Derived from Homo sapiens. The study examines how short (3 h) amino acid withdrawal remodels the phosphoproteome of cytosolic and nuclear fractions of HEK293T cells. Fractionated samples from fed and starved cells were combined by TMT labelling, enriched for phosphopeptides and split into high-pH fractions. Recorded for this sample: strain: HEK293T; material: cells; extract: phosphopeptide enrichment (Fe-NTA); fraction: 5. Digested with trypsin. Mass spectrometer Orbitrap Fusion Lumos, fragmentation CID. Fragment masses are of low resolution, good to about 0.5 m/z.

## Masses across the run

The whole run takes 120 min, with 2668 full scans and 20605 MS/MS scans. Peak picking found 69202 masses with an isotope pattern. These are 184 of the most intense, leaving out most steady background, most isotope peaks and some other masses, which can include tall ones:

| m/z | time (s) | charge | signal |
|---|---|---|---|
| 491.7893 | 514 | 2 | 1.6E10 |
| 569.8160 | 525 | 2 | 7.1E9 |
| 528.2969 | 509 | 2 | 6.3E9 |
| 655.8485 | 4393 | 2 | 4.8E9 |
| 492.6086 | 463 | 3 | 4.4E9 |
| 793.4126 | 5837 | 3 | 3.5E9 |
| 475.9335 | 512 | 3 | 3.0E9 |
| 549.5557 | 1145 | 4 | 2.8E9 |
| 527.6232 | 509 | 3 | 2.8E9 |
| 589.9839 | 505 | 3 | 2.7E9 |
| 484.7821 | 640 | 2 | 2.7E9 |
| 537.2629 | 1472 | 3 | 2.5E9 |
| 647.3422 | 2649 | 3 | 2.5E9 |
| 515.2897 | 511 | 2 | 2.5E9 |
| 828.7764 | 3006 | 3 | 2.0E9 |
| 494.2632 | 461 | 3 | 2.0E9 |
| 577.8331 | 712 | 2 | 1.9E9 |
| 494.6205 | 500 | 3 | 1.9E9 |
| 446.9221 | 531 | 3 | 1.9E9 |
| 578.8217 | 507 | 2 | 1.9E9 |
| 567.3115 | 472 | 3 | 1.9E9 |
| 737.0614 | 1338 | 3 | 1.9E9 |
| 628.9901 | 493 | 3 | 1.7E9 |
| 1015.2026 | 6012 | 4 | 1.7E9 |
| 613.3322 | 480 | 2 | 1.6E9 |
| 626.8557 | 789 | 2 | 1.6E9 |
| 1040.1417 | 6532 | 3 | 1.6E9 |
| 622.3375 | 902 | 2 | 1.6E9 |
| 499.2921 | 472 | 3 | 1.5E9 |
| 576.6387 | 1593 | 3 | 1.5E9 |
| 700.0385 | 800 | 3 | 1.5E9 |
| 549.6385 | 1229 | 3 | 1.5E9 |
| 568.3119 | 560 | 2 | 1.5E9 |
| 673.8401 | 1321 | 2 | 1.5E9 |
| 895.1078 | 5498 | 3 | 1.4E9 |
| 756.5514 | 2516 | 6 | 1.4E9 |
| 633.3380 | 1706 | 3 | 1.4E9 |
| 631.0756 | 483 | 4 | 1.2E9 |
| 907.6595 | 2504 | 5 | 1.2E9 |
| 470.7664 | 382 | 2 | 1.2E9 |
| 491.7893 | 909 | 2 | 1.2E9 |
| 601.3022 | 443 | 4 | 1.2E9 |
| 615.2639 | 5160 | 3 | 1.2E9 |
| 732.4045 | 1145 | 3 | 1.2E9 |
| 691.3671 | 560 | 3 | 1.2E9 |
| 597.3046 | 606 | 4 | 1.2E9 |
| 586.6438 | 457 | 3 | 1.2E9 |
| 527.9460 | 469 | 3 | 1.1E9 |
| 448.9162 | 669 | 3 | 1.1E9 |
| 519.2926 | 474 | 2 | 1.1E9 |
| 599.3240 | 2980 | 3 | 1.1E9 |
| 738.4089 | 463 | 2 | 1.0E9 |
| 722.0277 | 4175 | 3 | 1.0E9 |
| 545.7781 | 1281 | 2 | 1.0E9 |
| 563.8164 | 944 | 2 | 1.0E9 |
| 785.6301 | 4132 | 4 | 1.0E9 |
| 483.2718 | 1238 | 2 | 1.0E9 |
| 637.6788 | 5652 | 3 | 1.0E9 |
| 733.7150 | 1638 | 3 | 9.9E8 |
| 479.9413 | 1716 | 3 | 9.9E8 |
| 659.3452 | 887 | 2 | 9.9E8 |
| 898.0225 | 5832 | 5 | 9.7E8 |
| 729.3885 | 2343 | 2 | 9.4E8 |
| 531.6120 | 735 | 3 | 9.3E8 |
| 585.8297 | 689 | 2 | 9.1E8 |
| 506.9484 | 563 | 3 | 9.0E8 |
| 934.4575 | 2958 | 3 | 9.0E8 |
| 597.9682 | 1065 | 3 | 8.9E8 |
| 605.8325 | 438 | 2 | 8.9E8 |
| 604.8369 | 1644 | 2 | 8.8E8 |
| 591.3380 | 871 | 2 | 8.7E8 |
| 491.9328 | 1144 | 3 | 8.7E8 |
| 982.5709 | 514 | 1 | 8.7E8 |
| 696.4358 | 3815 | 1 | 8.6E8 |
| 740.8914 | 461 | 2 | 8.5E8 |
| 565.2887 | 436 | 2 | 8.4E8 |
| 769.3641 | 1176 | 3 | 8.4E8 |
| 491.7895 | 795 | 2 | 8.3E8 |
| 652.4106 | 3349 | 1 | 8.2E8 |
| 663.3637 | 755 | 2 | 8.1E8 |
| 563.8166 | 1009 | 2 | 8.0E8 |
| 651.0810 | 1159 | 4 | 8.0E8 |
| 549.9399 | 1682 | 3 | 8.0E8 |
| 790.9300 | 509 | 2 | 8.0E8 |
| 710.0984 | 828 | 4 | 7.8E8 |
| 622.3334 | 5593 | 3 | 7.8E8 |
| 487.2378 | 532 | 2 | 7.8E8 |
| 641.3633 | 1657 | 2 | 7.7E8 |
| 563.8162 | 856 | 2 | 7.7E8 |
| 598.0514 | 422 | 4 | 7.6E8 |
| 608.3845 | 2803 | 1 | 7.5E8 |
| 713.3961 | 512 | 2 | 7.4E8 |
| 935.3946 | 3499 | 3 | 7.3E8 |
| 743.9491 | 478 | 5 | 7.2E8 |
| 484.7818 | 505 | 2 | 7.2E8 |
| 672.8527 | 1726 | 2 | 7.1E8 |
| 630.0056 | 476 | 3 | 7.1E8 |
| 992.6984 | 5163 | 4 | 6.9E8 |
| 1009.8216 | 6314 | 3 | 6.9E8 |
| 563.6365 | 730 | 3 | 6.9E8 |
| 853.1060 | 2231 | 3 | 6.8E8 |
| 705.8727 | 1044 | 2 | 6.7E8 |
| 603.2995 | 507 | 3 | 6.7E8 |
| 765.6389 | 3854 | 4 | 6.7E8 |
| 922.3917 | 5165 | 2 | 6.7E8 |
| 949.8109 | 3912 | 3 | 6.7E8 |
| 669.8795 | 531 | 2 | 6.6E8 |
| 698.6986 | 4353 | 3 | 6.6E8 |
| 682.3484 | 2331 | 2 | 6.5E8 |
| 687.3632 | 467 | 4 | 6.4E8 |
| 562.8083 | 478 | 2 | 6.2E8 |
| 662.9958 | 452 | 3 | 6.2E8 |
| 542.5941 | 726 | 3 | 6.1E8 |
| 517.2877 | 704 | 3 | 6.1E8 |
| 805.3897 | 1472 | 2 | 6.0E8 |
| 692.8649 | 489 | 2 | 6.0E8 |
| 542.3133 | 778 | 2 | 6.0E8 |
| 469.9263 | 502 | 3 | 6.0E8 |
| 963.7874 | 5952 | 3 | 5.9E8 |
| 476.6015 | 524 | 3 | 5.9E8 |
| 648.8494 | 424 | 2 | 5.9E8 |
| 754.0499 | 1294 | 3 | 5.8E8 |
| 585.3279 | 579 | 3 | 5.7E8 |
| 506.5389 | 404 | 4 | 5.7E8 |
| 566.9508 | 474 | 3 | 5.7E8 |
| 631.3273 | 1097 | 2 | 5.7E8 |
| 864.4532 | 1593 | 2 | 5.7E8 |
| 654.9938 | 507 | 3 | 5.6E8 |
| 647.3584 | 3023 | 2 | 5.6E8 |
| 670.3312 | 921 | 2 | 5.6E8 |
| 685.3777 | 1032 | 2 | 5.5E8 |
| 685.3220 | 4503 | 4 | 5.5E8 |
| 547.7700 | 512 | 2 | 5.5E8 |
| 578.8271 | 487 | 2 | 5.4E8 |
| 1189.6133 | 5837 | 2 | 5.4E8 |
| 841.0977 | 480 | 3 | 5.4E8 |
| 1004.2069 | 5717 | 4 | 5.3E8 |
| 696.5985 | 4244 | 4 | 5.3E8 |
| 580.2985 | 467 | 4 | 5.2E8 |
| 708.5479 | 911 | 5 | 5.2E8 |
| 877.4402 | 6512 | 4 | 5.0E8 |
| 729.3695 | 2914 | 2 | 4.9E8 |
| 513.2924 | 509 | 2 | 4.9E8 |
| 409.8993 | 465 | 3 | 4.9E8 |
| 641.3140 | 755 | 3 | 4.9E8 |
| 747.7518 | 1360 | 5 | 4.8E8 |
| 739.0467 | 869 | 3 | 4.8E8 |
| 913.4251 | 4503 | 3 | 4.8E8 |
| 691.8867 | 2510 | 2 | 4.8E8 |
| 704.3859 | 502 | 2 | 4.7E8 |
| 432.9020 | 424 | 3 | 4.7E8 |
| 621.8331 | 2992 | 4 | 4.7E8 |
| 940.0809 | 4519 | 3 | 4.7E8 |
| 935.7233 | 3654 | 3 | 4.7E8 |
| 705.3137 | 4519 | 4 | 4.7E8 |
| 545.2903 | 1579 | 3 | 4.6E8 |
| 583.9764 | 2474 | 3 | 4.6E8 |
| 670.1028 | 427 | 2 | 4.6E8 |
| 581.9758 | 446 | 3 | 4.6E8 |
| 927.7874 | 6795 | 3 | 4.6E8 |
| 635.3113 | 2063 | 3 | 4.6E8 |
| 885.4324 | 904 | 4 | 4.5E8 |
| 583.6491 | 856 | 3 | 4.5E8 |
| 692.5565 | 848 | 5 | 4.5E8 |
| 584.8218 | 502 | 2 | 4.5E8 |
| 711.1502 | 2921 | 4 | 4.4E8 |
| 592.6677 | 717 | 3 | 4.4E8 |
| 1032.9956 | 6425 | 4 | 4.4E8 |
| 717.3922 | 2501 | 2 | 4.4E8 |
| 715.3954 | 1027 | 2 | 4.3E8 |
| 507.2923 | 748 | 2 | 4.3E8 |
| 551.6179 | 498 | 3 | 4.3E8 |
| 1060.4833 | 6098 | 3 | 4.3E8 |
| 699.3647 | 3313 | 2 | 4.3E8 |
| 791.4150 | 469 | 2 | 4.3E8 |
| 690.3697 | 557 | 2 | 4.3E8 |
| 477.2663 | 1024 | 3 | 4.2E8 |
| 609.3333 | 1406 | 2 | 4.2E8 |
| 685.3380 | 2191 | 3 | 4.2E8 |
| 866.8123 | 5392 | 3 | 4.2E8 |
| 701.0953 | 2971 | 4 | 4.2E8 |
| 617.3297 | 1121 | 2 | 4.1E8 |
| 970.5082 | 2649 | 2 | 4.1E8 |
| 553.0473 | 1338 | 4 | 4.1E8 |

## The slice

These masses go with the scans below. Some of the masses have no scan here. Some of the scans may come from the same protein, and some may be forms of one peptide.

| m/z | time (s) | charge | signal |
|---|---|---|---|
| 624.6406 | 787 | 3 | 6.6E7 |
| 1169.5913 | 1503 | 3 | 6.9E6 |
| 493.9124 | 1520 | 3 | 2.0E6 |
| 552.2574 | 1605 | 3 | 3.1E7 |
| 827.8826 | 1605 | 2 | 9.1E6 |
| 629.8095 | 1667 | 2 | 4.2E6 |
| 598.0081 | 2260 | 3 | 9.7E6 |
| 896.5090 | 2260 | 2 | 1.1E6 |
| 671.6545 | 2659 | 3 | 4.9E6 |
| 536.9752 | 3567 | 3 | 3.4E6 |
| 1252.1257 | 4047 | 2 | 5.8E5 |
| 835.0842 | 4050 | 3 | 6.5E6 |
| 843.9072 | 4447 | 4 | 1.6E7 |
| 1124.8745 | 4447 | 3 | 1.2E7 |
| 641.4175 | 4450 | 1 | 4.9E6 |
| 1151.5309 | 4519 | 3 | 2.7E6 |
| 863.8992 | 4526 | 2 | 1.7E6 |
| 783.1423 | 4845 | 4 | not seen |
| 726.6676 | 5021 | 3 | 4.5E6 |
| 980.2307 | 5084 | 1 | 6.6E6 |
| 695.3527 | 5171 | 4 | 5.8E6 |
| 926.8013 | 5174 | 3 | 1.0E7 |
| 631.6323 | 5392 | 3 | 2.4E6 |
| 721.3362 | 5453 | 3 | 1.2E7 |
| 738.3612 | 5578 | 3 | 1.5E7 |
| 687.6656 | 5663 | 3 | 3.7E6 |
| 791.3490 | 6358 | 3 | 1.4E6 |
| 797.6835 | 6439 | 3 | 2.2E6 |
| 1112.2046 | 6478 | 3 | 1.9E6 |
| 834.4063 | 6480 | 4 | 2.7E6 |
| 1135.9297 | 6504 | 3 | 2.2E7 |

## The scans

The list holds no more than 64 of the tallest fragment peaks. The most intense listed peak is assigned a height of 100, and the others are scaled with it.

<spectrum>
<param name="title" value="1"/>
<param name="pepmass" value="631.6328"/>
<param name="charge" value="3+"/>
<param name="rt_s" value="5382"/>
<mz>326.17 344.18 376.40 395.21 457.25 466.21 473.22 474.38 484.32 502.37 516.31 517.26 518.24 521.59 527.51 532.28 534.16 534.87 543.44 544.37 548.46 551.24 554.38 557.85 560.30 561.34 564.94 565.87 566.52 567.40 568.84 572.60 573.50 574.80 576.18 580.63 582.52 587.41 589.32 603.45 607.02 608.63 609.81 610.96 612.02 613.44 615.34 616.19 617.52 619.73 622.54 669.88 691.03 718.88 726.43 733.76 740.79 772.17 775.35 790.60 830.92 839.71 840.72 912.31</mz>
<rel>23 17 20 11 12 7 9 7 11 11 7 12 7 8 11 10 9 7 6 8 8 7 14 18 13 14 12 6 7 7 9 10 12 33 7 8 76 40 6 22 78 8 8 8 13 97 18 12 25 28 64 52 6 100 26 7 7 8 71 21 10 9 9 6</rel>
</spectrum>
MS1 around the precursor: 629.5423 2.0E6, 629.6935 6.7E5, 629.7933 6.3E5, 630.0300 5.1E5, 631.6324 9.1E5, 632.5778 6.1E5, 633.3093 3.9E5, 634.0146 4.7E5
Ions assigned: none made
Ranking: no reliable match

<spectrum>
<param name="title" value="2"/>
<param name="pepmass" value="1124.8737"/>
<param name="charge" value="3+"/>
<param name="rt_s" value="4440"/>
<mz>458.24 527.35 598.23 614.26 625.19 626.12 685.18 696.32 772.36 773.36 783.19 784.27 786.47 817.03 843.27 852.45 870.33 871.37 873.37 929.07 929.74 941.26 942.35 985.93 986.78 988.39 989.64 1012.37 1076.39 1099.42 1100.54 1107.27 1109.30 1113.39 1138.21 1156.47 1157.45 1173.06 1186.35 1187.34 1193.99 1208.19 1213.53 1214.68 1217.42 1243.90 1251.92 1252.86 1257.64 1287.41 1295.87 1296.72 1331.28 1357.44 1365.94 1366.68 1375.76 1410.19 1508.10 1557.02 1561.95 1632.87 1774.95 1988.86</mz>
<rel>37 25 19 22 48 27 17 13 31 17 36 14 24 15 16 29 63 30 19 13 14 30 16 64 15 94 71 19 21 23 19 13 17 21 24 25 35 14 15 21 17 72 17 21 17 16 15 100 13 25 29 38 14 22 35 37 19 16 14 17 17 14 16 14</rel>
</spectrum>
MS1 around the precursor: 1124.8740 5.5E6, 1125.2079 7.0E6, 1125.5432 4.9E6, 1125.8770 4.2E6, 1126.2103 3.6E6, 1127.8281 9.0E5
Ions assigned:
mz,ion
458.24,y4
527.35,y5-H3PO4
598.23,y6-H3PO4
614.26,b4
625.19,y5
685.18,y7-H3PO4
696.32,y6
772.36,y8-H3PO4
773.36,y8-H3PO4 isotope
783.19,y7
784.27,y7 isotope
786.47,b6
870.33,y8
873.37,b7
929.07,b18-H2O^2+
941.26,y9
942.35,y9 isotope
988.39,b8 or y20^2+
1012.37,y10
1099.42,y11
1100.54,y11 isotope
1109.30,y23^2+
1156.47,b10
1186.35,y12
1213.53,b11
1251.92,b25^2+
1257.64,y13
1287.41,y14-H3PO4
1295.87,b26^2+
1331.28,y29-H3PO4^2+
1365.94,b28-H2O^2+
Ranking: {"(+229.16)-TSPVTASDPAGPSYAAATLQASSAASSAS(+79.97)PVSR": 0.95}
Source protein: DNA repair protein XRCC1 (XRCC1, P18887)

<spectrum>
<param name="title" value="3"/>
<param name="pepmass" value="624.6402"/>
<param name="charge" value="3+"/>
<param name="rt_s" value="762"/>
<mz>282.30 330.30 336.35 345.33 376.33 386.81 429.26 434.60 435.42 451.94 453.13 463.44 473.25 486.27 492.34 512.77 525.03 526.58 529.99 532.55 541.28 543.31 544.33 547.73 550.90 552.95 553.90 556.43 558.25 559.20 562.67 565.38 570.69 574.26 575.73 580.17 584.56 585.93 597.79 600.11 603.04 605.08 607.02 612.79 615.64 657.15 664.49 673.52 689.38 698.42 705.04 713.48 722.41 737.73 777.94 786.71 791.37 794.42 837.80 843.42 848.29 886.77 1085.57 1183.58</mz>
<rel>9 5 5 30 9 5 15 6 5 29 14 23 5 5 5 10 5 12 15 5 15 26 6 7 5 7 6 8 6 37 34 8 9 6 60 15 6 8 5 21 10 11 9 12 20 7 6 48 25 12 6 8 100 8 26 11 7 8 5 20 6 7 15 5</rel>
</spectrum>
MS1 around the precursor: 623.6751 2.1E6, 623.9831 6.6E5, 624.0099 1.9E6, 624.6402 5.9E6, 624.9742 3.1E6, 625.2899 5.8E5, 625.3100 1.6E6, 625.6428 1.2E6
Ions assigned: none made
Ranking: no peptide assigned

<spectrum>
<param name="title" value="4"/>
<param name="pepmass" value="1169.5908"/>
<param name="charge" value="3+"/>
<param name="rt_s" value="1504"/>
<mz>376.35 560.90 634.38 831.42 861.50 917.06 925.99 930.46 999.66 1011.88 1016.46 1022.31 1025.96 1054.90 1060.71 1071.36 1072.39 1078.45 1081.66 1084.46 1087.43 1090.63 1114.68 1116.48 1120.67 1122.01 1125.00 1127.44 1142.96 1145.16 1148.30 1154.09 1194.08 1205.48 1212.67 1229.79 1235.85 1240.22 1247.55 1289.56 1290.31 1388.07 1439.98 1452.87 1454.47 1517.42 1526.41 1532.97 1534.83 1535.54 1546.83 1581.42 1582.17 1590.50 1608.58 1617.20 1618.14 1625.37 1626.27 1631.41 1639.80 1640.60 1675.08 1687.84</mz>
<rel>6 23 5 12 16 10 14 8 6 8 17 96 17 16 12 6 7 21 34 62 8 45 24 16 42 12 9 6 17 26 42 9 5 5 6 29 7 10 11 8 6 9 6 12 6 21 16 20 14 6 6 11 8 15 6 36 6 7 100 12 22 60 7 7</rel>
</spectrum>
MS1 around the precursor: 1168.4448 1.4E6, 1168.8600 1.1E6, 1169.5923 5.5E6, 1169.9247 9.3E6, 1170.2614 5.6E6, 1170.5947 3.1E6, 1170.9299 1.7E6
Ions assigned: none made
Ranking: not identified

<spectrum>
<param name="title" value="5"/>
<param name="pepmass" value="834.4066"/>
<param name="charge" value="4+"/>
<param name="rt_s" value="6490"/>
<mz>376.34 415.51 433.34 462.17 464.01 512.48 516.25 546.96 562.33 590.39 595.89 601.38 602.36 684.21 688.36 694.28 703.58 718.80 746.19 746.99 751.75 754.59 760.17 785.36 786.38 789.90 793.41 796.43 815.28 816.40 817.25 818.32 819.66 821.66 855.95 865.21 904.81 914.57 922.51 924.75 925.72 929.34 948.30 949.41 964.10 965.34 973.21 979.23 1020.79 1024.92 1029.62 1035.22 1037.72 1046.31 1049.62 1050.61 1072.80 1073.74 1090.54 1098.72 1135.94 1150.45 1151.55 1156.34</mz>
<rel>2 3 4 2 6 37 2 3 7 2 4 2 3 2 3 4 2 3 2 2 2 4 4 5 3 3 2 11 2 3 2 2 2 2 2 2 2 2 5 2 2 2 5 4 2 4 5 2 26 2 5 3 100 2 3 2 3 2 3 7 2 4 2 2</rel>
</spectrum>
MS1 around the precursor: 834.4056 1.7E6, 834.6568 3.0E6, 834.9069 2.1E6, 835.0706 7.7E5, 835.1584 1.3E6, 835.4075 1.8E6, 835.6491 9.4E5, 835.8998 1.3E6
Ions assigned:
mz,ion
376.34,y1
433.34,y2
512.48,y8^2+
546.96,y9-H3PO4^2+
562.33,y3
590.39,y10-H3PO4^2+
688.36,b4
1020.79,b16-H2O^2+
1150.45,b8
1151.55,b8 isotope
Ranking: {"(+229.16)-DVEDFITTSFDSQETLSS(+79.97)PPPGLEGK(+229.16)": 0.95}
Source protein: Pericentrin (PCNT, O95613)

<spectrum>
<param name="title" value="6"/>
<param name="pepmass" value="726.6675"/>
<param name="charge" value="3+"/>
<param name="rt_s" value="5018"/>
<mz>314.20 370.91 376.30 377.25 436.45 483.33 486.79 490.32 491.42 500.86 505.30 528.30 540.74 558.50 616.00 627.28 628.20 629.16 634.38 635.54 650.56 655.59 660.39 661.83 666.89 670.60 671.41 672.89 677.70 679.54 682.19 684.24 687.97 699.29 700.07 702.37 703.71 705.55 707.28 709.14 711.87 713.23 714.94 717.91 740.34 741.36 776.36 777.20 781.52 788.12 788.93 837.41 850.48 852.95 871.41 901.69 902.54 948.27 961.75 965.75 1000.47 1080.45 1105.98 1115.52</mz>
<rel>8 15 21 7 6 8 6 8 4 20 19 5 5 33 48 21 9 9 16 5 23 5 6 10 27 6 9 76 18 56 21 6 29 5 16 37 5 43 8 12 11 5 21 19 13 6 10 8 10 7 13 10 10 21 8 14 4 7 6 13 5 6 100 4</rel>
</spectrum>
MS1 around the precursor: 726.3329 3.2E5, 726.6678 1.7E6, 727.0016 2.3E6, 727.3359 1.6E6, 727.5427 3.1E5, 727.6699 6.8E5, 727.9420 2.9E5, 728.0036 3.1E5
Ions assigned:
mz,ion
314.20,b3^2+
370.91,b4^2+
376.30,y1
377.25,b1
436.45,b5^2+
483.33,y6-H3PO4^2+
490.32,b2
500.86,b6^2+
505.30,y2
540.74,y7-H3PO4^2+
558.50,b7^2+
616.00,b8^2+
627.28,b3
628.20,b3 isotope
634.38,y3
635.54,y3 isotope
650.56,b9-H3PO4^2+
699.29,b9^2+
740.34,b4
741.36,b4 isotope
776.36,y10^2+
781.52,y4
837.41,b11^2+
850.48,y5-H3PO4
871.41,b5
901.69,y12^2+ or b12^2+
948.27,y5
1000.47,b6
1080.45,y7-H3PO4
1115.52,b7
Ranking: {"(+229.16)-FLHIMEDDS(+79.97)M(+15.99)EEK(+229.16)": 0.99}
Source protein: Lysine-specific demethylase 5A (KDM5A, P29375)

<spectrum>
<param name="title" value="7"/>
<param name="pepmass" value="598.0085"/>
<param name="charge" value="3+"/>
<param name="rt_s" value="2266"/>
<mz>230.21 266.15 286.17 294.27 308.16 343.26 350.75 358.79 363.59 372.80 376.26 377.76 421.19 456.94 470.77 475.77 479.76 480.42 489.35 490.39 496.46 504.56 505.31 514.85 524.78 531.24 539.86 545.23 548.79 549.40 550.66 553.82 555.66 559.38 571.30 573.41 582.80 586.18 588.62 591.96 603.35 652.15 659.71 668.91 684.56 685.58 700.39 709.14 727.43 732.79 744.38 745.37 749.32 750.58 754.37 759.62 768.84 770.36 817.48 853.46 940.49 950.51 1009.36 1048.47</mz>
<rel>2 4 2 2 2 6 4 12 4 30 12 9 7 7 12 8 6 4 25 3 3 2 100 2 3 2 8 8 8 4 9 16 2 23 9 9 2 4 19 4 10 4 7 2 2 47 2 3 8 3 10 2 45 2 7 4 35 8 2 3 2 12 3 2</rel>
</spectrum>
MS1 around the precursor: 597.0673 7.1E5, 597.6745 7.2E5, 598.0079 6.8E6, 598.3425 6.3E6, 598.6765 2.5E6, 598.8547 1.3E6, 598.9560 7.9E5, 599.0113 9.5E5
Ions assigned:
mz,ion
308.16,b3^2+
343.26,y4^2+
372.80,b4^2+
376.26,y1
377.76,y5-H3PO4^2+
421.19,b5^2+
470.77,b6^2+
475.77,y7-H3PO4^2+
489.35,y2
490.39,y2 isotope
505.31,b7-H3PO4^2+
524.78,y7^2+
545.23,b7-H2O^2+
553.82,b8-H3PO4^2+
571.30,y3-NH3
685.58,y4
727.43,b4-NH3
744.38,b4
745.37,b4 isotope
940.49,b6
Ranking: {"(+229.16)-RQTEPVS(+79.97)PVLK(+229.16)": 0.99}
Source protein: ZZ-type zinc finger-containing protein 3 (ZZZ3, Q8IYH5)

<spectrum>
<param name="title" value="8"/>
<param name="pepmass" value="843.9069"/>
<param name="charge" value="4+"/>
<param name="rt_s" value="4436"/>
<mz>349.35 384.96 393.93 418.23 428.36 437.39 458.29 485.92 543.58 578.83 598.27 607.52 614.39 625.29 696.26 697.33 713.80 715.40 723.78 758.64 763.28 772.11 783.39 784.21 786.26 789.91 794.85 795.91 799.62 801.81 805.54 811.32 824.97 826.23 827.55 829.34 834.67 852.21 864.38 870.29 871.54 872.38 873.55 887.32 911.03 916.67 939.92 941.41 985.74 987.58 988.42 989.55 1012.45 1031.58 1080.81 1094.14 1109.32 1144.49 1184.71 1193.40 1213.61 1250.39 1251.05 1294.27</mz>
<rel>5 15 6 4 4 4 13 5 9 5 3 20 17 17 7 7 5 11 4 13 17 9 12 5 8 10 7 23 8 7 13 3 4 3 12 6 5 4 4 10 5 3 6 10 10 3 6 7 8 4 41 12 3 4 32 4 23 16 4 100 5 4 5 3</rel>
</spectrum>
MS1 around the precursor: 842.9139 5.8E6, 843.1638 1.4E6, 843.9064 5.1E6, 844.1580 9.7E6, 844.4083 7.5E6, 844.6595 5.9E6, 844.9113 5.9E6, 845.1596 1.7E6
Same neutral mass as scan 2, in a different charge state and at about the same time. The peaks in common include scan 2's y4, y5, y6, y7, y8, y9, y10 and y23^2+.
Ions assigned:
mz,ion
418.23,b2
458.29,y4
598.27,y6-H3PO4
607.52,b11^2+
614.39,b4
625.29,y5
696.26,y6
715.40,b5
783.39,y7
784.21,y7 isotope
870.29,y8
873.55,b7
887.32,b17^2+
941.41,y9
988.42,y20^2+ or b8
1012.45,y10
1031.58,y22-H3PO4^2+
1080.81,y22^2+
1094.14,b21^2+
1109.32,y23^2+
1144.49,y24^2+
1193.40,y25^2+
1213.61,b11
1294.27,y27^2+
Ranking: {"(+229.16)-TSPVTASDPAGPSYAAATLQASSAASSAS(+79.97)PVSR": 0.95}
Source protein: DNA repair protein XRCC1 (XRCC1, P18887)

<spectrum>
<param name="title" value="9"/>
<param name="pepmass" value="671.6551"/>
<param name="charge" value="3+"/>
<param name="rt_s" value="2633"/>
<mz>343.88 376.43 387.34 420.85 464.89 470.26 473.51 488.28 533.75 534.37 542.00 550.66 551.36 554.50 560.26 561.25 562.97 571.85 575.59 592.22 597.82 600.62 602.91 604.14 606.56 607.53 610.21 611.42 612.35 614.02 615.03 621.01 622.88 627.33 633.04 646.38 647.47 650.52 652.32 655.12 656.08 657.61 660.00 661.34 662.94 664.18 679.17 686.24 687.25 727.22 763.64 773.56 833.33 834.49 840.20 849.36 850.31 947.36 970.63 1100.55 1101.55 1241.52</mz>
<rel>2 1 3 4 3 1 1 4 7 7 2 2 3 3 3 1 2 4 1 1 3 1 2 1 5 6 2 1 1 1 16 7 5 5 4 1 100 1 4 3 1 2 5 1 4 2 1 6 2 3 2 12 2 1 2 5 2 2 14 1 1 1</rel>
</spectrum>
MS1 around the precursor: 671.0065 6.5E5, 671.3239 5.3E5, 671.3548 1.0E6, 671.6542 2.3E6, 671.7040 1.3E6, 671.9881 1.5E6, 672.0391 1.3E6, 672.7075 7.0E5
Ions assigned:
mz,ion
387.34,y7^2+
488.28,y4
533.75,y10^2+
615.03,b11-H3PO4^2+ or y11-H2O^2+
621.01,b10^2+
647.47,y13-H3PO4^2+
686.24,y6
687.25,y6 isotope
773.56,y7
849.36,b7-H3PO4
850.31,b7-H3PO4 isotope
Ranking: {"(+229.16)-FGSTGST(+79.97)PPVSPTPSER": 0.60, "(+229.16)-FGSTGS(+79.97)TPPVSPTPSER": 0.20, "(+229.16)-FGS(+79.97)TGSTPPVSPTPSER": 0.05}
These differ only in where the modification sits.
Source protein: Myocardin-related transcription factor A (MRTFA, Q969V6)

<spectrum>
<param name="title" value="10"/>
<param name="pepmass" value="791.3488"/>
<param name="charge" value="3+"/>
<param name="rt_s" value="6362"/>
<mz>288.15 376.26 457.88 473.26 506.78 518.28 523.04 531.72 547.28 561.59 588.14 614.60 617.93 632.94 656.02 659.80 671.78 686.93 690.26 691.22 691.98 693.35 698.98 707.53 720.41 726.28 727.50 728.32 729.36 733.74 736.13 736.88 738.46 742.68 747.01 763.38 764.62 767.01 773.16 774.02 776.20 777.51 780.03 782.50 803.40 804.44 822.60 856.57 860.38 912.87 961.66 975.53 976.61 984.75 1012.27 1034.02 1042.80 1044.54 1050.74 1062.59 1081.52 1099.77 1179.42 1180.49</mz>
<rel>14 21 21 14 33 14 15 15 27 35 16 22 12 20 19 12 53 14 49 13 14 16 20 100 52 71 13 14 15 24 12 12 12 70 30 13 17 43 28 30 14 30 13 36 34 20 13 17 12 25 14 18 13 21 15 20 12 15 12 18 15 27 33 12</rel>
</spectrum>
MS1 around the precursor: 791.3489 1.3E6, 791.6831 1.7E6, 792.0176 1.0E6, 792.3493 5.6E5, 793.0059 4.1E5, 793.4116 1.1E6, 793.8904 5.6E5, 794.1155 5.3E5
Ions assigned:
mz,ion
288.15,y2
506.78,y8^2+
518.28,y4
656.02,y10^2+
671.78,b10-H2O^2+
690.26,b4
691.22,b4 isotope
720.41,b11-H2O^2+
729.36,b11^2+
803.40,b5
804.44,b5 isotope
860.38,b6
975.53,b7
976.61,b7 isotope
1012.27,y8
1034.02,b16-H2O^2+
1042.80,b16^2+
1044.54,b8-H2O
1062.59,b8
1179.42,y9
1180.49,y9 isotope
Ranking: {"(+229.16)-VTFLIGDSMS(+79.97)PDS(+79.97)DTELR": 0.80, "(+229.16)-VTFLIGDS(+79.97)MS(+79.97)PDSDTELR": 0.15}
These differ only in where the modification sits.
Source protein: Folliculin-interacting protein 1 (FNIP1, Q8TF40)

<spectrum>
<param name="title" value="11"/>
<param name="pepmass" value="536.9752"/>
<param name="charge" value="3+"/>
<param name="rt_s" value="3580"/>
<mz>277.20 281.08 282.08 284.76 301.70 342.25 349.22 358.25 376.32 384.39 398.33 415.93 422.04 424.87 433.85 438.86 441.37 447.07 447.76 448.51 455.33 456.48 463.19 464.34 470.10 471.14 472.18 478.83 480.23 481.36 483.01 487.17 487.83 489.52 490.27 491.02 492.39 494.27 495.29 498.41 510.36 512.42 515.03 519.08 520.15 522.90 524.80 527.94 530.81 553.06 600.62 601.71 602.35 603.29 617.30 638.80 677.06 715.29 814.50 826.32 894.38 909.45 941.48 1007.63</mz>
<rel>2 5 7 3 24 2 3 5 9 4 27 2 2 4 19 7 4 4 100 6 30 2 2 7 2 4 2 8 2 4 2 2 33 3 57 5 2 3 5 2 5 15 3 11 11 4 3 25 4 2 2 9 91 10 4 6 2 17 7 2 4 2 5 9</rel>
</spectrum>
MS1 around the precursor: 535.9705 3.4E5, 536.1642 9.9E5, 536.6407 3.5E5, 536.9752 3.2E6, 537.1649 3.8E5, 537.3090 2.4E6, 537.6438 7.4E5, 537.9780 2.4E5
Ions assigned:
mz,ion
284.76,b3-H3PO4^2+
301.70,y3^2+
376.32,y1
398.33,b4^2+
447.76,b5^2+
455.33,b2-H3PO4 or b6-H3PO4^2+
602.35,y3
603.29,y3 isotope
617.30,b8^2+
715.29,y4
814.50,y5
894.38,b5
1007.63,b6
Ranking: {"(+229.16)-RS(+79.97)LEVIPEK(+229.16)": 0.99}
Source protein: Inactive phospholipase C-like protein 2 (PLCL2, Q9UPR0)

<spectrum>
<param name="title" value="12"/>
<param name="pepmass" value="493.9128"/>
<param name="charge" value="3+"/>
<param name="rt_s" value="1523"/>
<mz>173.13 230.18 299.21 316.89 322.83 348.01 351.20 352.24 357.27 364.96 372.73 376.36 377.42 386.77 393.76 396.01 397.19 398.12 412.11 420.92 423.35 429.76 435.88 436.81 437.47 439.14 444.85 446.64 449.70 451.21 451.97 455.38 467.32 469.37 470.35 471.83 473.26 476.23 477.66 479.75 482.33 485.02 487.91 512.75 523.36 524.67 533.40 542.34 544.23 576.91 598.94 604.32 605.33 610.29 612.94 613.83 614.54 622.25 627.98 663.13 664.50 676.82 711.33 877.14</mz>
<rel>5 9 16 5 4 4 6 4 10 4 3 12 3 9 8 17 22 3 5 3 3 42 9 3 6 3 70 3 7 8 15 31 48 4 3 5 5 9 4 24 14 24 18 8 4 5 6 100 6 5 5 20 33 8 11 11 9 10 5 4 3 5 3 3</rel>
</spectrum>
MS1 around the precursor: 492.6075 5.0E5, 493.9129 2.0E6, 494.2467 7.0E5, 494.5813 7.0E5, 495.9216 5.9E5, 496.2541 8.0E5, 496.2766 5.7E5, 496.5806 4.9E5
Ions assigned: none made
Ranking: unidentified

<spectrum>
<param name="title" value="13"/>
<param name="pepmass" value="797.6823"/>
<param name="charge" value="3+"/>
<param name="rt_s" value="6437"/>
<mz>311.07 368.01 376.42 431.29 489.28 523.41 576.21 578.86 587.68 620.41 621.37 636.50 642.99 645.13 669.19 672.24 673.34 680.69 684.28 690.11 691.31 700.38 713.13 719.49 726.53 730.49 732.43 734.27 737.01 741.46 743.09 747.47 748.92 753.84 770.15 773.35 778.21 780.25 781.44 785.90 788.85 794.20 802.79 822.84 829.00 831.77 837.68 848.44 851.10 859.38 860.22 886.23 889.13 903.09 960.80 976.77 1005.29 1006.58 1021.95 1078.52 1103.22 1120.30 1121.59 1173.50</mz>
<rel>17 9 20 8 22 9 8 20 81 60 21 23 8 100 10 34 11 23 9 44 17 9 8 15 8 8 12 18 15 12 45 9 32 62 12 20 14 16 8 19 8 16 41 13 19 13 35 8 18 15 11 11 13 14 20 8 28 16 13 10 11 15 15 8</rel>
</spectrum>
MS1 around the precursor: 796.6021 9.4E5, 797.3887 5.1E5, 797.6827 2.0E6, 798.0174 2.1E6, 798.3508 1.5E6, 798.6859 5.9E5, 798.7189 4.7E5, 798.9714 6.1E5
Ions assigned:
mz,ion
368.01,y4^2+
376.42,y1
489.28,b4-H3PO4
523.41,y2
576.21,b5-H3PO4
587.68,y8^2+
620.41,y3
621.37,y3 isotope
645.13,y9^2+
680.69,y10^2+
690.11,b6-H3PO4
734.27,y4
753.84,y11^2+
770.15,b6-H2O
780.25,b14-H3PO4^2+
802.79,y12^2+
837.68,b15-H3PO4^2+
848.44,y5
859.38,y13^2+
886.23,b15^2+ or b16-H3PO4^2+
903.09,y14^2+
960.80,y15^2+
1103.22,b9
1173.50,y8
Ranking: {"(+42.01)-S(+79.97)DFDSNPFADPDLNNPFK(+229.16)": 0.80, "(+42.01)-SDFDS(+79.97)NPFADPDLNNPFK(+229.16)": 0.15}
These differ only in where the modification sits.
Source protein: Secretory carrier-associated membrane protein 1 (SCAMP1, O15126)

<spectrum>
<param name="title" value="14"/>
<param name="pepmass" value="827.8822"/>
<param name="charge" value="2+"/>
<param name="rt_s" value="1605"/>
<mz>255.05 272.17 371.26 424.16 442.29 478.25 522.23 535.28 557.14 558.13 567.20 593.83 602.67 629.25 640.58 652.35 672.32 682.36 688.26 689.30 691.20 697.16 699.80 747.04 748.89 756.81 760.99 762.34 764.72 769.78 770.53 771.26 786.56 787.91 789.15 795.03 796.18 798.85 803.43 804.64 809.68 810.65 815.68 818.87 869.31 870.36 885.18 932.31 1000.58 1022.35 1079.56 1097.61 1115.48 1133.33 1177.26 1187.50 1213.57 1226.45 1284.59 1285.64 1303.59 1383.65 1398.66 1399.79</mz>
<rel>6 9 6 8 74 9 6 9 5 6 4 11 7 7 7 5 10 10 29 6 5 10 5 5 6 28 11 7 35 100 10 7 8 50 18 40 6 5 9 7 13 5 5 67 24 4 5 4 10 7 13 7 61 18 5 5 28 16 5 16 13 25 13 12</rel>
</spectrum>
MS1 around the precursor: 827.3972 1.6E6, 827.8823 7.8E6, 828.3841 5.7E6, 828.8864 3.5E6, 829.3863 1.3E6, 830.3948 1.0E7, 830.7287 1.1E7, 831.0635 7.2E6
Ions assigned:
mz,ion
255.05,y2-NH3
272.17,y2
371.26,y3
424.16,y4-H2O
442.29,y4
478.25,b2
535.28,b3
557.14,y5
593.83,b9-H3PO4^2+
672.32,b4
688.26,y6
689.30,y6 isotope
771.26,y7-H3PO4
786.56,b5
818.87,p-H2O^2+
869.31,y7
870.36,y7 isotope
1000.58,b7-H3PO4
1022.35,y9-H3PO4
1079.56,y10-H3PO4
1115.48,b8-H3PO4
1213.57,b8
1226.45,y11-H3PO4
1284.59,b9
1285.64,b10-H3PO4
1383.65,b10
Ranking: {"(+229.16)-TFGHNT(+79.97)MDAVPR": 0.99}
Source protein: Solute carrier family 12 member 2 (SLC12A2, P55011)

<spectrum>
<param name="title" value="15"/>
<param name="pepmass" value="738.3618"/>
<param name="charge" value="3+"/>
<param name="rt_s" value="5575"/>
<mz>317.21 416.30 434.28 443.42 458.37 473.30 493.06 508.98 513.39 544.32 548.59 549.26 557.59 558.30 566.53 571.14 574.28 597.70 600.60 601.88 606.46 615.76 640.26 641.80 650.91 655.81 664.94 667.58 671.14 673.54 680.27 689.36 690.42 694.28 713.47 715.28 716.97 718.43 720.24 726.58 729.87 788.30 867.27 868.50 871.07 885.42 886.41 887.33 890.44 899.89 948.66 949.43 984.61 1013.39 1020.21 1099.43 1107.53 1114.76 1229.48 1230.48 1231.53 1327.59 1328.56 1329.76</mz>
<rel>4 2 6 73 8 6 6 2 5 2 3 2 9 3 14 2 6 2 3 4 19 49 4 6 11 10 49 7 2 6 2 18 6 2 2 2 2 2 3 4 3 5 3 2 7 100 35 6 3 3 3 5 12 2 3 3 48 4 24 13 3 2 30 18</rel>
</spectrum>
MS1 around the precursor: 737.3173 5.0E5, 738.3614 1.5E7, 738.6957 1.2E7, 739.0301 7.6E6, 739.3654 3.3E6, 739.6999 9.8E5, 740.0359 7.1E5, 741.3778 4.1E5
Ions assigned:
mz,ion
317.21,y3
416.30,y4
434.28,y9-H2O^2+
443.42,y9^2+
458.37,b7-H3PO4^2+
473.30,y5
513.39,b3
566.53,b9-H3PO4^2+
574.28,y6
606.46,b9-H2O^2+
615.76,b9^2+ or b10-H3PO4^2+
655.81,b10-H2O^2+
664.94,b10^2+
689.36,y7
690.42,y7 isotope
713.47,b11^2+
715.28,b5
788.30,y8
871.07,b14^2+
885.42,y9
886.41,y9 isotope
890.44,b15-H2O^2+
984.61,b17^2+ or y10
1013.39,b7
1099.43,y11
1229.48,b9
1230.48,b9 isotope
1327.59,b11-H3PO4
1328.56,b10
Ranking: {"(+229.16)-GLLSDS(+79.97)MTDVPVDTGVAAR": 0.75, "(+229.16)-GLLS(+79.97)DSMTDVPVDTGVAAR": 0.25}
These differ only in where the modification sits.
Source protein: Tumor protein D54 (TPD52L2, O43399)

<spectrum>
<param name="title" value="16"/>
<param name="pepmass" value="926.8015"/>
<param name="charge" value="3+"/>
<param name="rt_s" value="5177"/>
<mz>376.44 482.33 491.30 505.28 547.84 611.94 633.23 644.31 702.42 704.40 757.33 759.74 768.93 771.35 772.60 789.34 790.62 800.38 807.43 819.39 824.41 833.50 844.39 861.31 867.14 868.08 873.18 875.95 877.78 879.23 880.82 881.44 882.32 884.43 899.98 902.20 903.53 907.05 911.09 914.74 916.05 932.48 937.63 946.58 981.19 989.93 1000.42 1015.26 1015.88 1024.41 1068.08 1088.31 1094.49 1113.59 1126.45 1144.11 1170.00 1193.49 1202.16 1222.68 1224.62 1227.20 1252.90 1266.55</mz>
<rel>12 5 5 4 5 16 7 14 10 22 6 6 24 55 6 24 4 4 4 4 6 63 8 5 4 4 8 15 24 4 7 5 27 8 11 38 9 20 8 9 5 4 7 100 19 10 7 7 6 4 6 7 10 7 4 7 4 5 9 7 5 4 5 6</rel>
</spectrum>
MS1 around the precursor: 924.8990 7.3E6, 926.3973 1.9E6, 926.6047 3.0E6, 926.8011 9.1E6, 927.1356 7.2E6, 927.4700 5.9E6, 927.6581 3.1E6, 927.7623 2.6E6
Ions assigned:
mz,ion
376.44,y1
505.28,y2
611.94,b9^2+
633.23,y3
644.31,b4
702.42,y4-H3PO4
704.40,b11^2+
757.33,b5
768.93,b12^2+
789.34,y5-H3PO4
800.38,y4
833.50,b13^2+
844.39,b6
946.58,b15^2+
989.93,b16^2+
1000.42,y6
1024.41,b17-H3PO4^2+
1068.08,y16^2+
1094.49,b8
1113.59,y7
1202.16,b19^2+
1222.68,b9
1224.62,y8-H2O
Ranking: {"(+229.16)-EGLDISHLQGQEELLSS(+79.97)QEK(+229.16)": 0.95}
Source protein: Solute carrier family 12 member 2 (SLC12A2, P55011)

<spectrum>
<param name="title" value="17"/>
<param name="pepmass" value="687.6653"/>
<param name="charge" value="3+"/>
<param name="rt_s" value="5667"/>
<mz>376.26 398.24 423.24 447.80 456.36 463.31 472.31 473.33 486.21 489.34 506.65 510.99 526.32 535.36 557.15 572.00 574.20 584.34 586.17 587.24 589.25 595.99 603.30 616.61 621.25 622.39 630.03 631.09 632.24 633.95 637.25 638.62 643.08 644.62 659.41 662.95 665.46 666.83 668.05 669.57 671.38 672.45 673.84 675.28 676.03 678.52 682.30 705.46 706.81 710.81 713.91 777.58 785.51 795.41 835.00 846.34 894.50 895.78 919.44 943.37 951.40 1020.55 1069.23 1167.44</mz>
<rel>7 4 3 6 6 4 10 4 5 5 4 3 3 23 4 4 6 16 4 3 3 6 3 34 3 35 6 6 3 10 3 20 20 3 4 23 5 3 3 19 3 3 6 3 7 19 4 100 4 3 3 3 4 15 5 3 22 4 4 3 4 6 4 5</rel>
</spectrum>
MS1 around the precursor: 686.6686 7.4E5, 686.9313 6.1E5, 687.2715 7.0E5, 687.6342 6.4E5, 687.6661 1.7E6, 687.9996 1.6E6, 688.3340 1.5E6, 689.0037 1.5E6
Ions assigned:
mz,ion
456.36,b2
472.31,y8^2+
506.65,y9-H3PO4^2+
535.36,b3-H2O or y10-H3PO4^2+
584.34,y10^2+
633.95,y11^2+
682.30,b4
795.41,b5
846.34,y7
894.50,b6
943.37,y8
951.40,b7
1020.55,b8-H3PO4
1167.44,y10
Ranking: {"(+229.16)-IIPELVGS(+79.97)PT(+79.97)QSTSSR": 0.25, "(+229.16)-IIPELVGS(+79.97)PTQS(+79.97)TSSR": 0.20, "(+229.16)-IIPELVGS(+79.97)PTQSTS(+79.97)SR": 0.20, "(+229.16)-IIPELVGS(+79.97)PTQSTSS(+79.97)R": 0.20}
These differ only in where the modification sits.
Source protein: Bromodomain and WD repeat-containing protein 1 (BRWD1, Q9NSI6)

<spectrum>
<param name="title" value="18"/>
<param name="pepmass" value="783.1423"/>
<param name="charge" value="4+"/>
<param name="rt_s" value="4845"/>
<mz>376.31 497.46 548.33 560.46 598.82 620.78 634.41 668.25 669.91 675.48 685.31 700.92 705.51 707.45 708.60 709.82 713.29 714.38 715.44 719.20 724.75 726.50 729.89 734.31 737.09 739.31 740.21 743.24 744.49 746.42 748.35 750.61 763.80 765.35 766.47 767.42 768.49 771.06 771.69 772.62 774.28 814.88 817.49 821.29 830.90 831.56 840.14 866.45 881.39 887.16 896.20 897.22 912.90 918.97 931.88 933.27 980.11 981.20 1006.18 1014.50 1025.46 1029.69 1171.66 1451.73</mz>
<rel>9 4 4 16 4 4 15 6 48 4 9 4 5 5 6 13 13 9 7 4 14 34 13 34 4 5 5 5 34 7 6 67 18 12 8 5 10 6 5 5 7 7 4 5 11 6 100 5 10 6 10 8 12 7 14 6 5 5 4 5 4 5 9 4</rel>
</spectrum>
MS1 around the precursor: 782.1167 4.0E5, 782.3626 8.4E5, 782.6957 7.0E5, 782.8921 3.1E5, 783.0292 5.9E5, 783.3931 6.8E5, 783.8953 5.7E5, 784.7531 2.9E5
Ions assigned:
mz,ion
376.31,y1
560.46,y13^3+
634.41,b10^2+
668.25,b4-NH3
669.91,b11^2+
685.31,b4
726.50,b12^2+
746.42,y5
750.61,y19^3+
765.35,b5-NH3
840.14,y13^2+
881.39,b6
931.88,y15^2+
1451.73,b12
Ranking: {"(+229.16)-NSSS(+79.97)PVSLDAALPESSNVYRDPSAK(+229.16)": 0.45, "(+229.16)-NSS(+79.97)SPVSLDAALPESSNVYRDPSAK(+229.16)": 0.20, "(+229.16)-NS(+79.97)SSPVSLDAALPESSNVYRDPSAK(+229.16)": 0.20}
These differ only in where the modification sits.
Source protein: Ubiquitin carboxyl-terminal hydrolase 54 (USP54, Q70EL1)

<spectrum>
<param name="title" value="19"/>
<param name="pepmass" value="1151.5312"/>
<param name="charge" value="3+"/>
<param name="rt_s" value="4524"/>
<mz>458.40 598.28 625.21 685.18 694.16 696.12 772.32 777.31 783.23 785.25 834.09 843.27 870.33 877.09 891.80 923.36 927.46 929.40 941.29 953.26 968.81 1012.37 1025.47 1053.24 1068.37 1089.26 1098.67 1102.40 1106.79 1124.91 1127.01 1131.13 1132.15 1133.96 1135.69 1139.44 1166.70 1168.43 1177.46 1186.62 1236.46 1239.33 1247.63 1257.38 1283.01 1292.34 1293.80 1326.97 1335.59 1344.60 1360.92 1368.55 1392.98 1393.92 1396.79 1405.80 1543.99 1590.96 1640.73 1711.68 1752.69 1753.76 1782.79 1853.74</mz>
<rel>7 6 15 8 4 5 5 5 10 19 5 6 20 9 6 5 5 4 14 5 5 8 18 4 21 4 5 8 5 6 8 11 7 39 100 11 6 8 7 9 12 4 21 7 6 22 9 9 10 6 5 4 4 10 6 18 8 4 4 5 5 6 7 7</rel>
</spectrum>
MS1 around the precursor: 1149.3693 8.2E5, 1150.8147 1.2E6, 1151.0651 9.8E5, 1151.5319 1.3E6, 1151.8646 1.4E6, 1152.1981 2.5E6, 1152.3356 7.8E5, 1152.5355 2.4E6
Compared with scan 2, the neutral mass is about 79.97 Da heavier. Shared peaks include scan 2's y5, y7, y8, y9, y10, y12 and y13. Moved by the same mass, divided by the ion's charge: that scan's b4 to 694.16, b7 to 953.26, b10 to 1236.46, b25^2+ to 1292.34, b26^2+ to 1335.59.
Ions assigned:
mz,ion
598.28,y6-H3PO4
625.21,y5
685.18,y7-H3PO4
694.16,b4
772.32,y8-H3PO4
777.31,b5-H2O
783.23,y7
843.27,y9-H3PO4
870.33,y8
891.80,b16^2+
923.36,y9-H2O
927.46,b17^2+
929.40,b18-H3PO4^2+
941.29,y9
953.26,b7
1012.37,y10
1025.47,b19-H2O^2+
1068.37,b8
1098.67,b20^2+
1133.96,b21^2+
1135.69,y24-H2O^2+
1177.46,b22^2+
1186.62,y12
1236.46,b10
1247.63,b24-H2O^2+
1257.38,y13
1283.01,b25-H2O^2+
1292.34,b25^2+
1293.80,y27^2+
1326.97,b26-H2O^2+ or b26-NH3^2+
1335.59,b26^2+
1368.55,y14-NH3
1405.80,b28-H2O^2+
1640.73,b14
1711.68,b15
1782.79,b16
1853.74,b17
Ranking: {"(+229.16)-TS(+79.97)PVTASDPAGPSYAAATLQASSAASSAS(+79.97)PVSR": 0.60, "(+229.16)-T(+79.97)SPVTASDPAGPSYAAATLQASSAASSAS(+79.97)PVSR": 0.20, "(+229.16)-TS(+79.97)PVTASDPAGPSYAAATLQASSAASSASPVS(+79.97)R": 0.05}
These differ only in where the modification sits.
Source protein: DNA repair protein XRCC1 (XRCC1, P18887)

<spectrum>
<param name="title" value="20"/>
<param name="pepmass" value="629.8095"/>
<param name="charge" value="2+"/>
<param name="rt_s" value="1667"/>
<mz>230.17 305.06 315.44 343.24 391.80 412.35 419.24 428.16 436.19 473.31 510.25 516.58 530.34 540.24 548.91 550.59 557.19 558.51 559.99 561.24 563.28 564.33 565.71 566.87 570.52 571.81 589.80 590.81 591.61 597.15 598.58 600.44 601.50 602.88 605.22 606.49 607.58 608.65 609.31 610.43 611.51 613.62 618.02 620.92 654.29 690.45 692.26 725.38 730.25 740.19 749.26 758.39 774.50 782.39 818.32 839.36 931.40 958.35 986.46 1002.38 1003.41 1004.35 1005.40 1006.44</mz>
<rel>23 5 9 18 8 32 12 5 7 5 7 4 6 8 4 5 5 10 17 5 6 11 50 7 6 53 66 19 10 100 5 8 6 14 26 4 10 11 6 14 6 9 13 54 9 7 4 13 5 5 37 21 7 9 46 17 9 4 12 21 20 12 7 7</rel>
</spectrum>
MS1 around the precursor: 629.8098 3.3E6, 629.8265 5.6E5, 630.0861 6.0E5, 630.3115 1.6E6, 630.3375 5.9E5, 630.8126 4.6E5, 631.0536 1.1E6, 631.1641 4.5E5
Ions assigned:
mz,ion
305.06,y2-NH3
343.24,b1
412.35,b2-H3PO4
436.19,y4
510.25,b2
540.24,b4-H3PO4
564.33,y6
597.15,b5-H3PO4
620.92,p-H2O^2+
654.29,b6-H3PO4
692.26,y8
725.38,b7-H3PO4
749.26,y9
782.39,b8-H3PO4
818.32,y10-H3PO4
839.36,b9-H3PO4
986.46,b10-H3PO4
Ranking: {"(+229.16)-LS(+79.97)GAGGAGGFR": 0.99}
Source protein: Alpha-internexin (INA, Q16352)

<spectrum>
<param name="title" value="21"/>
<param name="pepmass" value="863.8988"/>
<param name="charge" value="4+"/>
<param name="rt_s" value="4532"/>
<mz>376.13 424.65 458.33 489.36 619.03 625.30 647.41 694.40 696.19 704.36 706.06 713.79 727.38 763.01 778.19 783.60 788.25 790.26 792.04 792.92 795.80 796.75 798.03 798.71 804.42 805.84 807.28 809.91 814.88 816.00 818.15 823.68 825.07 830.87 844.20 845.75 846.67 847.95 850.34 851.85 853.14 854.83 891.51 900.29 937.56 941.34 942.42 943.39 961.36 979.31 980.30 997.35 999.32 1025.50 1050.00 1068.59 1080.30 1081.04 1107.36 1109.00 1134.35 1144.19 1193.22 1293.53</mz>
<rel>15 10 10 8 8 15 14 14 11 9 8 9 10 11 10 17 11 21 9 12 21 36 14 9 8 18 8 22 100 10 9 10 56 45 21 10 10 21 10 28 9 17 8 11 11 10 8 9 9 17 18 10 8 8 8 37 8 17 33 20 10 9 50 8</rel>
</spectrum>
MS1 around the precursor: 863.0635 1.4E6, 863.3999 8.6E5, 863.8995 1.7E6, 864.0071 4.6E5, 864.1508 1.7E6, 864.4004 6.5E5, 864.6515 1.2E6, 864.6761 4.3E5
Against scan 2, this peptide measures about 79.97 Da heavier. Recurring here: scan 2's y4, y5, y7, y9 and y23^2+. Shifted by that mass: that scan's b4 to 694.40, b11 to 1293.53.
Ions assigned:
mz,ion
458.33,y4
625.30,y5
694.40,b4
783.60,y7
941.34,y9
942.42,y9 isotope
1025.50,b19-H2O^2+
1050.00,b20-H3PO4^2+
1068.59,b8
1109.00,y23^2+
1134.35,b21^2+
1193.22,y25^2+
1293.53,b11
Ranking: {"(+229.16)-TS(+79.97)PVTASDPAGPSYAAATLQASSAASSAS(+79.97)PVSR": 0.75, "(+229.16)-T(+79.97)SPVTASDPAGPSYAAATLQASSAASSAS(+79.97)PVSR": 0.05}
These differ only in where the modification sits.
Source protein: DNA repair protein XRCC1 (XRCC1, P18887), if the peptide is right

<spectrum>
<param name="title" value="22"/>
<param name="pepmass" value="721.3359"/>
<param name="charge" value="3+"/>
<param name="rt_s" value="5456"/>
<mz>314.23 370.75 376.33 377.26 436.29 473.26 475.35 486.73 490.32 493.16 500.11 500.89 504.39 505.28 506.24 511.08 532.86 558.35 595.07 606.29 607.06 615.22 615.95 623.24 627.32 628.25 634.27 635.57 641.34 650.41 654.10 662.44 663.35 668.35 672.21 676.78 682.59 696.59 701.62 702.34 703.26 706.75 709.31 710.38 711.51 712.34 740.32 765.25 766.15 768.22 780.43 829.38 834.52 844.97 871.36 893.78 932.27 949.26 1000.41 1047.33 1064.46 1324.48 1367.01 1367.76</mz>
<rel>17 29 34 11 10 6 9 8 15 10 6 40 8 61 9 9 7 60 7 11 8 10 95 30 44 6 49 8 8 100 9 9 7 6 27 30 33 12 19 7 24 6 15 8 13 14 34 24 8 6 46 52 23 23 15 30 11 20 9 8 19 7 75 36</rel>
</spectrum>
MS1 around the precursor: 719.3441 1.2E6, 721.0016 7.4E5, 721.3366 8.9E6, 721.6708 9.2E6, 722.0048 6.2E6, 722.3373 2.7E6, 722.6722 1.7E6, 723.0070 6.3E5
Relative to scan 6, the neutral mass is about 15.99 Da lighter. Shared peaks include that scan's b5, b5^2+, b6, b6^2+, b8^2+, y1, y2 and y3. Shifted by that mass, divided by the ion's charge: that scan's b11^2+ to 829.38, y4 to 765.25, y5 to 932.27, y10^2+ to 768.22.
Ions assigned:
mz,ion
314.23,b3^2+
370.75,b4^2+
376.33,y1
436.29,b5^2+
475.35,y6-H3PO4^2+
490.32,b2
500.89,b6^2+
505.28,y2
506.24,y2 isotope
532.86,y7-H3PO4^2+
558.35,b7^2+ or y11^3+
615.95,b8^2+
627.32,b3
628.25,b3 isotope
634.27,y3
650.41,b9-H3PO4^2+
711.51,y9^2+
740.32,b4
765.25,y4
766.15,y4 isotope
768.22,y10^2+
780.43,b11-H3PO4^2+
829.38,b11^2+
834.52,y5-H3PO4
844.97,b12-H3PO4^2+
871.36,b5
893.78,b12^2+ or y12^2+
932.27,y5
1000.41,b6
1047.33,y6
1064.46,y7-H3PO4
1324.48,y9-H3PO4
Ranking: {"(+229.16)-FLHIMEDDS(+79.97)MEEK(+229.16)": 0.99}
Source protein: Lysine-specific demethylase 5A (KDM5A, P29375)

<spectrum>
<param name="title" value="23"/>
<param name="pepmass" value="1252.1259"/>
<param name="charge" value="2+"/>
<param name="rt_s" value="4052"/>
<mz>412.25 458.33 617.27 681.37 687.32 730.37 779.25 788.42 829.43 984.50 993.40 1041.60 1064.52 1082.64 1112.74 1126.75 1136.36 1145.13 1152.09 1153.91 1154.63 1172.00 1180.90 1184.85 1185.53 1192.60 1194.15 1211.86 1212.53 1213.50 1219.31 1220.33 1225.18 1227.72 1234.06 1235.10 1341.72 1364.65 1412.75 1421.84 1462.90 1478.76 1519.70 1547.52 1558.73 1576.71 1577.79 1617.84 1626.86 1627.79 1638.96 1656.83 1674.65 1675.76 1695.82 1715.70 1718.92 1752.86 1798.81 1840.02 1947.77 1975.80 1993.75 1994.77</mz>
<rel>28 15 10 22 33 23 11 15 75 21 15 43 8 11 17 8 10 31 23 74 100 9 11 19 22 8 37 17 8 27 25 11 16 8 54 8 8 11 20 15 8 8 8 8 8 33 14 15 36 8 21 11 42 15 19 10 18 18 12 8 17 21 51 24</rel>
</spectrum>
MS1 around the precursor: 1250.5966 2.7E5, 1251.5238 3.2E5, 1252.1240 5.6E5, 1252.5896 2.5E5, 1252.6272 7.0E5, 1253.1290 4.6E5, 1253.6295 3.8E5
Ions assigned:
mz,ion
412.25,b2-H3PO4
687.32,y7
788.42,y8
984.50,y10
993.40,b9-H3PO4
1041.60,y11
1064.52,b10-H3PO4
1112.74,y12
1192.60,b11-H3PO4
1213.50,y13
1341.72,y14
1364.65,b13-H3PO4
1412.75,y15
1421.84,b14-H3PO4
1519.70,b14
1617.84,b16-H3PO4
1638.96,y17
1695.82,y18
1715.70,b16
1718.92,b17-H3PO4
1752.86,y19
1798.81,b17-H2O
1840.02,y20
1993.75,y22
1994.77,y22 isotope
Ranking: {"(+229.16)-LS(+79.97)PGSGGPEAQTAGPVTPASISGR": 0.98}
Source protein: Pericentrin (PCNT, O95613)

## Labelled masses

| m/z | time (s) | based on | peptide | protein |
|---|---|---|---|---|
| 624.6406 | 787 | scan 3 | unknown | - |
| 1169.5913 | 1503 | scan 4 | unknown | - |
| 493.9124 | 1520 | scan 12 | unknown | - |
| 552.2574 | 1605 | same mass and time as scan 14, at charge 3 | (+229.16)-TFGHNT(+79.97)MDAVPR | SLC12A2 |
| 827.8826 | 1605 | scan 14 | (+229.16)-TFGHNT(+79.97)MDAVPR | SLC12A2 |
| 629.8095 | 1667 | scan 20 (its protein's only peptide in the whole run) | (+229.16)-LS(+79.97)GAGGAGGFR | INA (rests on one peptide) |
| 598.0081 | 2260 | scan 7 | (+229.16)-RQTEPVS(+79.97)PVLK(+229.16) | ZZZ3 |
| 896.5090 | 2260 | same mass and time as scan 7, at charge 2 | (+229.16)-RQTEPVS(+79.97)PVLK(+229.16) | ZZZ3 |
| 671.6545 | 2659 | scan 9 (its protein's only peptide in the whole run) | (+229.16)-FGSTGST(+79.97)PPVSPTPSER (site uncertain) | MRTFA (rests on one peptide) |
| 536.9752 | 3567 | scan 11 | (+229.16)-RS(+79.97)LEVIPEK(+229.16) | PLCL2 |
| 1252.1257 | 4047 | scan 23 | (+229.16)-LS(+79.97)PGSGGPEAQTAGPVTPASISGR | PCNT |
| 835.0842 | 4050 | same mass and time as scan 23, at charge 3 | (+229.16)-LS(+79.97)PGSGGPEAQTAGPVTPASISGR | PCNT |
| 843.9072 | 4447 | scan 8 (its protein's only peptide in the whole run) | (+229.16)-TSPVTASDPAGPSYAAATLQASSAASSAS(+79.97)PVSR | XRCC1 (rests on one peptide) |
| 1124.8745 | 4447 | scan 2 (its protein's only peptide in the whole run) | (+229.16)-TSPVTASDPAGPSYAAATLQASSAASSAS(+79.97)PVSR | XRCC1 (rests on one peptide) |
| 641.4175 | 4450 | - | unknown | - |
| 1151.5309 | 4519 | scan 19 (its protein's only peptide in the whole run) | (+229.16)-TS(+79.97)PVTASDPAGPSYAAATLQASSAASSAS(+79.97)PVSR (site uncertain) | XRCC1 (rests on one peptide) |
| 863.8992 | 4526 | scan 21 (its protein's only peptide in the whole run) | (+229.16)-TS(+79.97)PVTASDPAGPSYAAATLQASSAASSAS(+79.97)PVSR (uncertain) | XRCC1, if the peptide is right (rests on one peptide) |
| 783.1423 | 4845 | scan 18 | (+229.16)-NSSS(+79.97)PVSLDAALPESSNVYRDPSAK(+229.16) (site uncertain) | USP54 |
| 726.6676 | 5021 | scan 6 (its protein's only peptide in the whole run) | (+229.16)-FLHIMEDDS(+79.97)M(+15.99)EEK(+229.16) | KDM5A (rests on one peptide) |
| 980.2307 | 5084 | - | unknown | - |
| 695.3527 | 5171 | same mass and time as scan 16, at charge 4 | (+229.16)-EGLDISHLQGQEELLSS(+79.97)QEK(+229.16) | SLC12A2 |
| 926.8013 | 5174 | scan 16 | (+229.16)-EGLDISHLQGQEELLSS(+79.97)QEK(+229.16) | SLC12A2 |
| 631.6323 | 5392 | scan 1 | unknown | - |
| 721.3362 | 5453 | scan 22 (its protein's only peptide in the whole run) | (+229.16)-FLHIMEDDS(+79.97)MEEK(+229.16) | KDM5A (rests on one peptide) |
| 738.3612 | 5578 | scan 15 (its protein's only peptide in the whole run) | (+229.16)-GLLSDS(+79.97)MTDVPVDTGVAAR (site uncertain) | TPD52L2 (rests on one peptide) |
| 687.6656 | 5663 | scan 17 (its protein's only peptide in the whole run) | (+229.16)-IIPELVGS(+79.97)PT(+79.97)QSTSSR (site uncertain) | BRWD1 (rests on one peptide) |
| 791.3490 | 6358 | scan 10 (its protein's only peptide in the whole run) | (+229.16)-VTFLIGDSMS(+79.97)PDS(+79.97)DTELR (site uncertain) | FNIP1 (rests on one peptide) |
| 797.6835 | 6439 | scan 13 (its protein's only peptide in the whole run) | (+42.01)-S(+79.97)DFDSNPFADPDLNNPFK(+229.16) (site uncertain) | SCAMP1 (rests on one peptide) |
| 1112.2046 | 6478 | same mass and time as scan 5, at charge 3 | (+229.16)-DVEDFITTSFDSQETLSS(+79.97)PPPGLEGK(+229.16) | PCNT |
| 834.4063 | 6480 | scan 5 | (+229.16)-DVEDFITTSFDSQETLSS(+79.97)PPPGLEGK(+229.16) | PCNT |
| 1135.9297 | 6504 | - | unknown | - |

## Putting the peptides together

- Scans 5 and 23: 2 peptides of Pericentrin (PCNT, O95613). These scans cover residues 2310-2335 and 2351-2374 of its 3336 residues.
- Scans 14 and 16: 2 peptides of Solute carrier family 12 member 2 (SLC12A2, P55011). These scans cover residues 212-223 and 924-943 of its 1212 residues.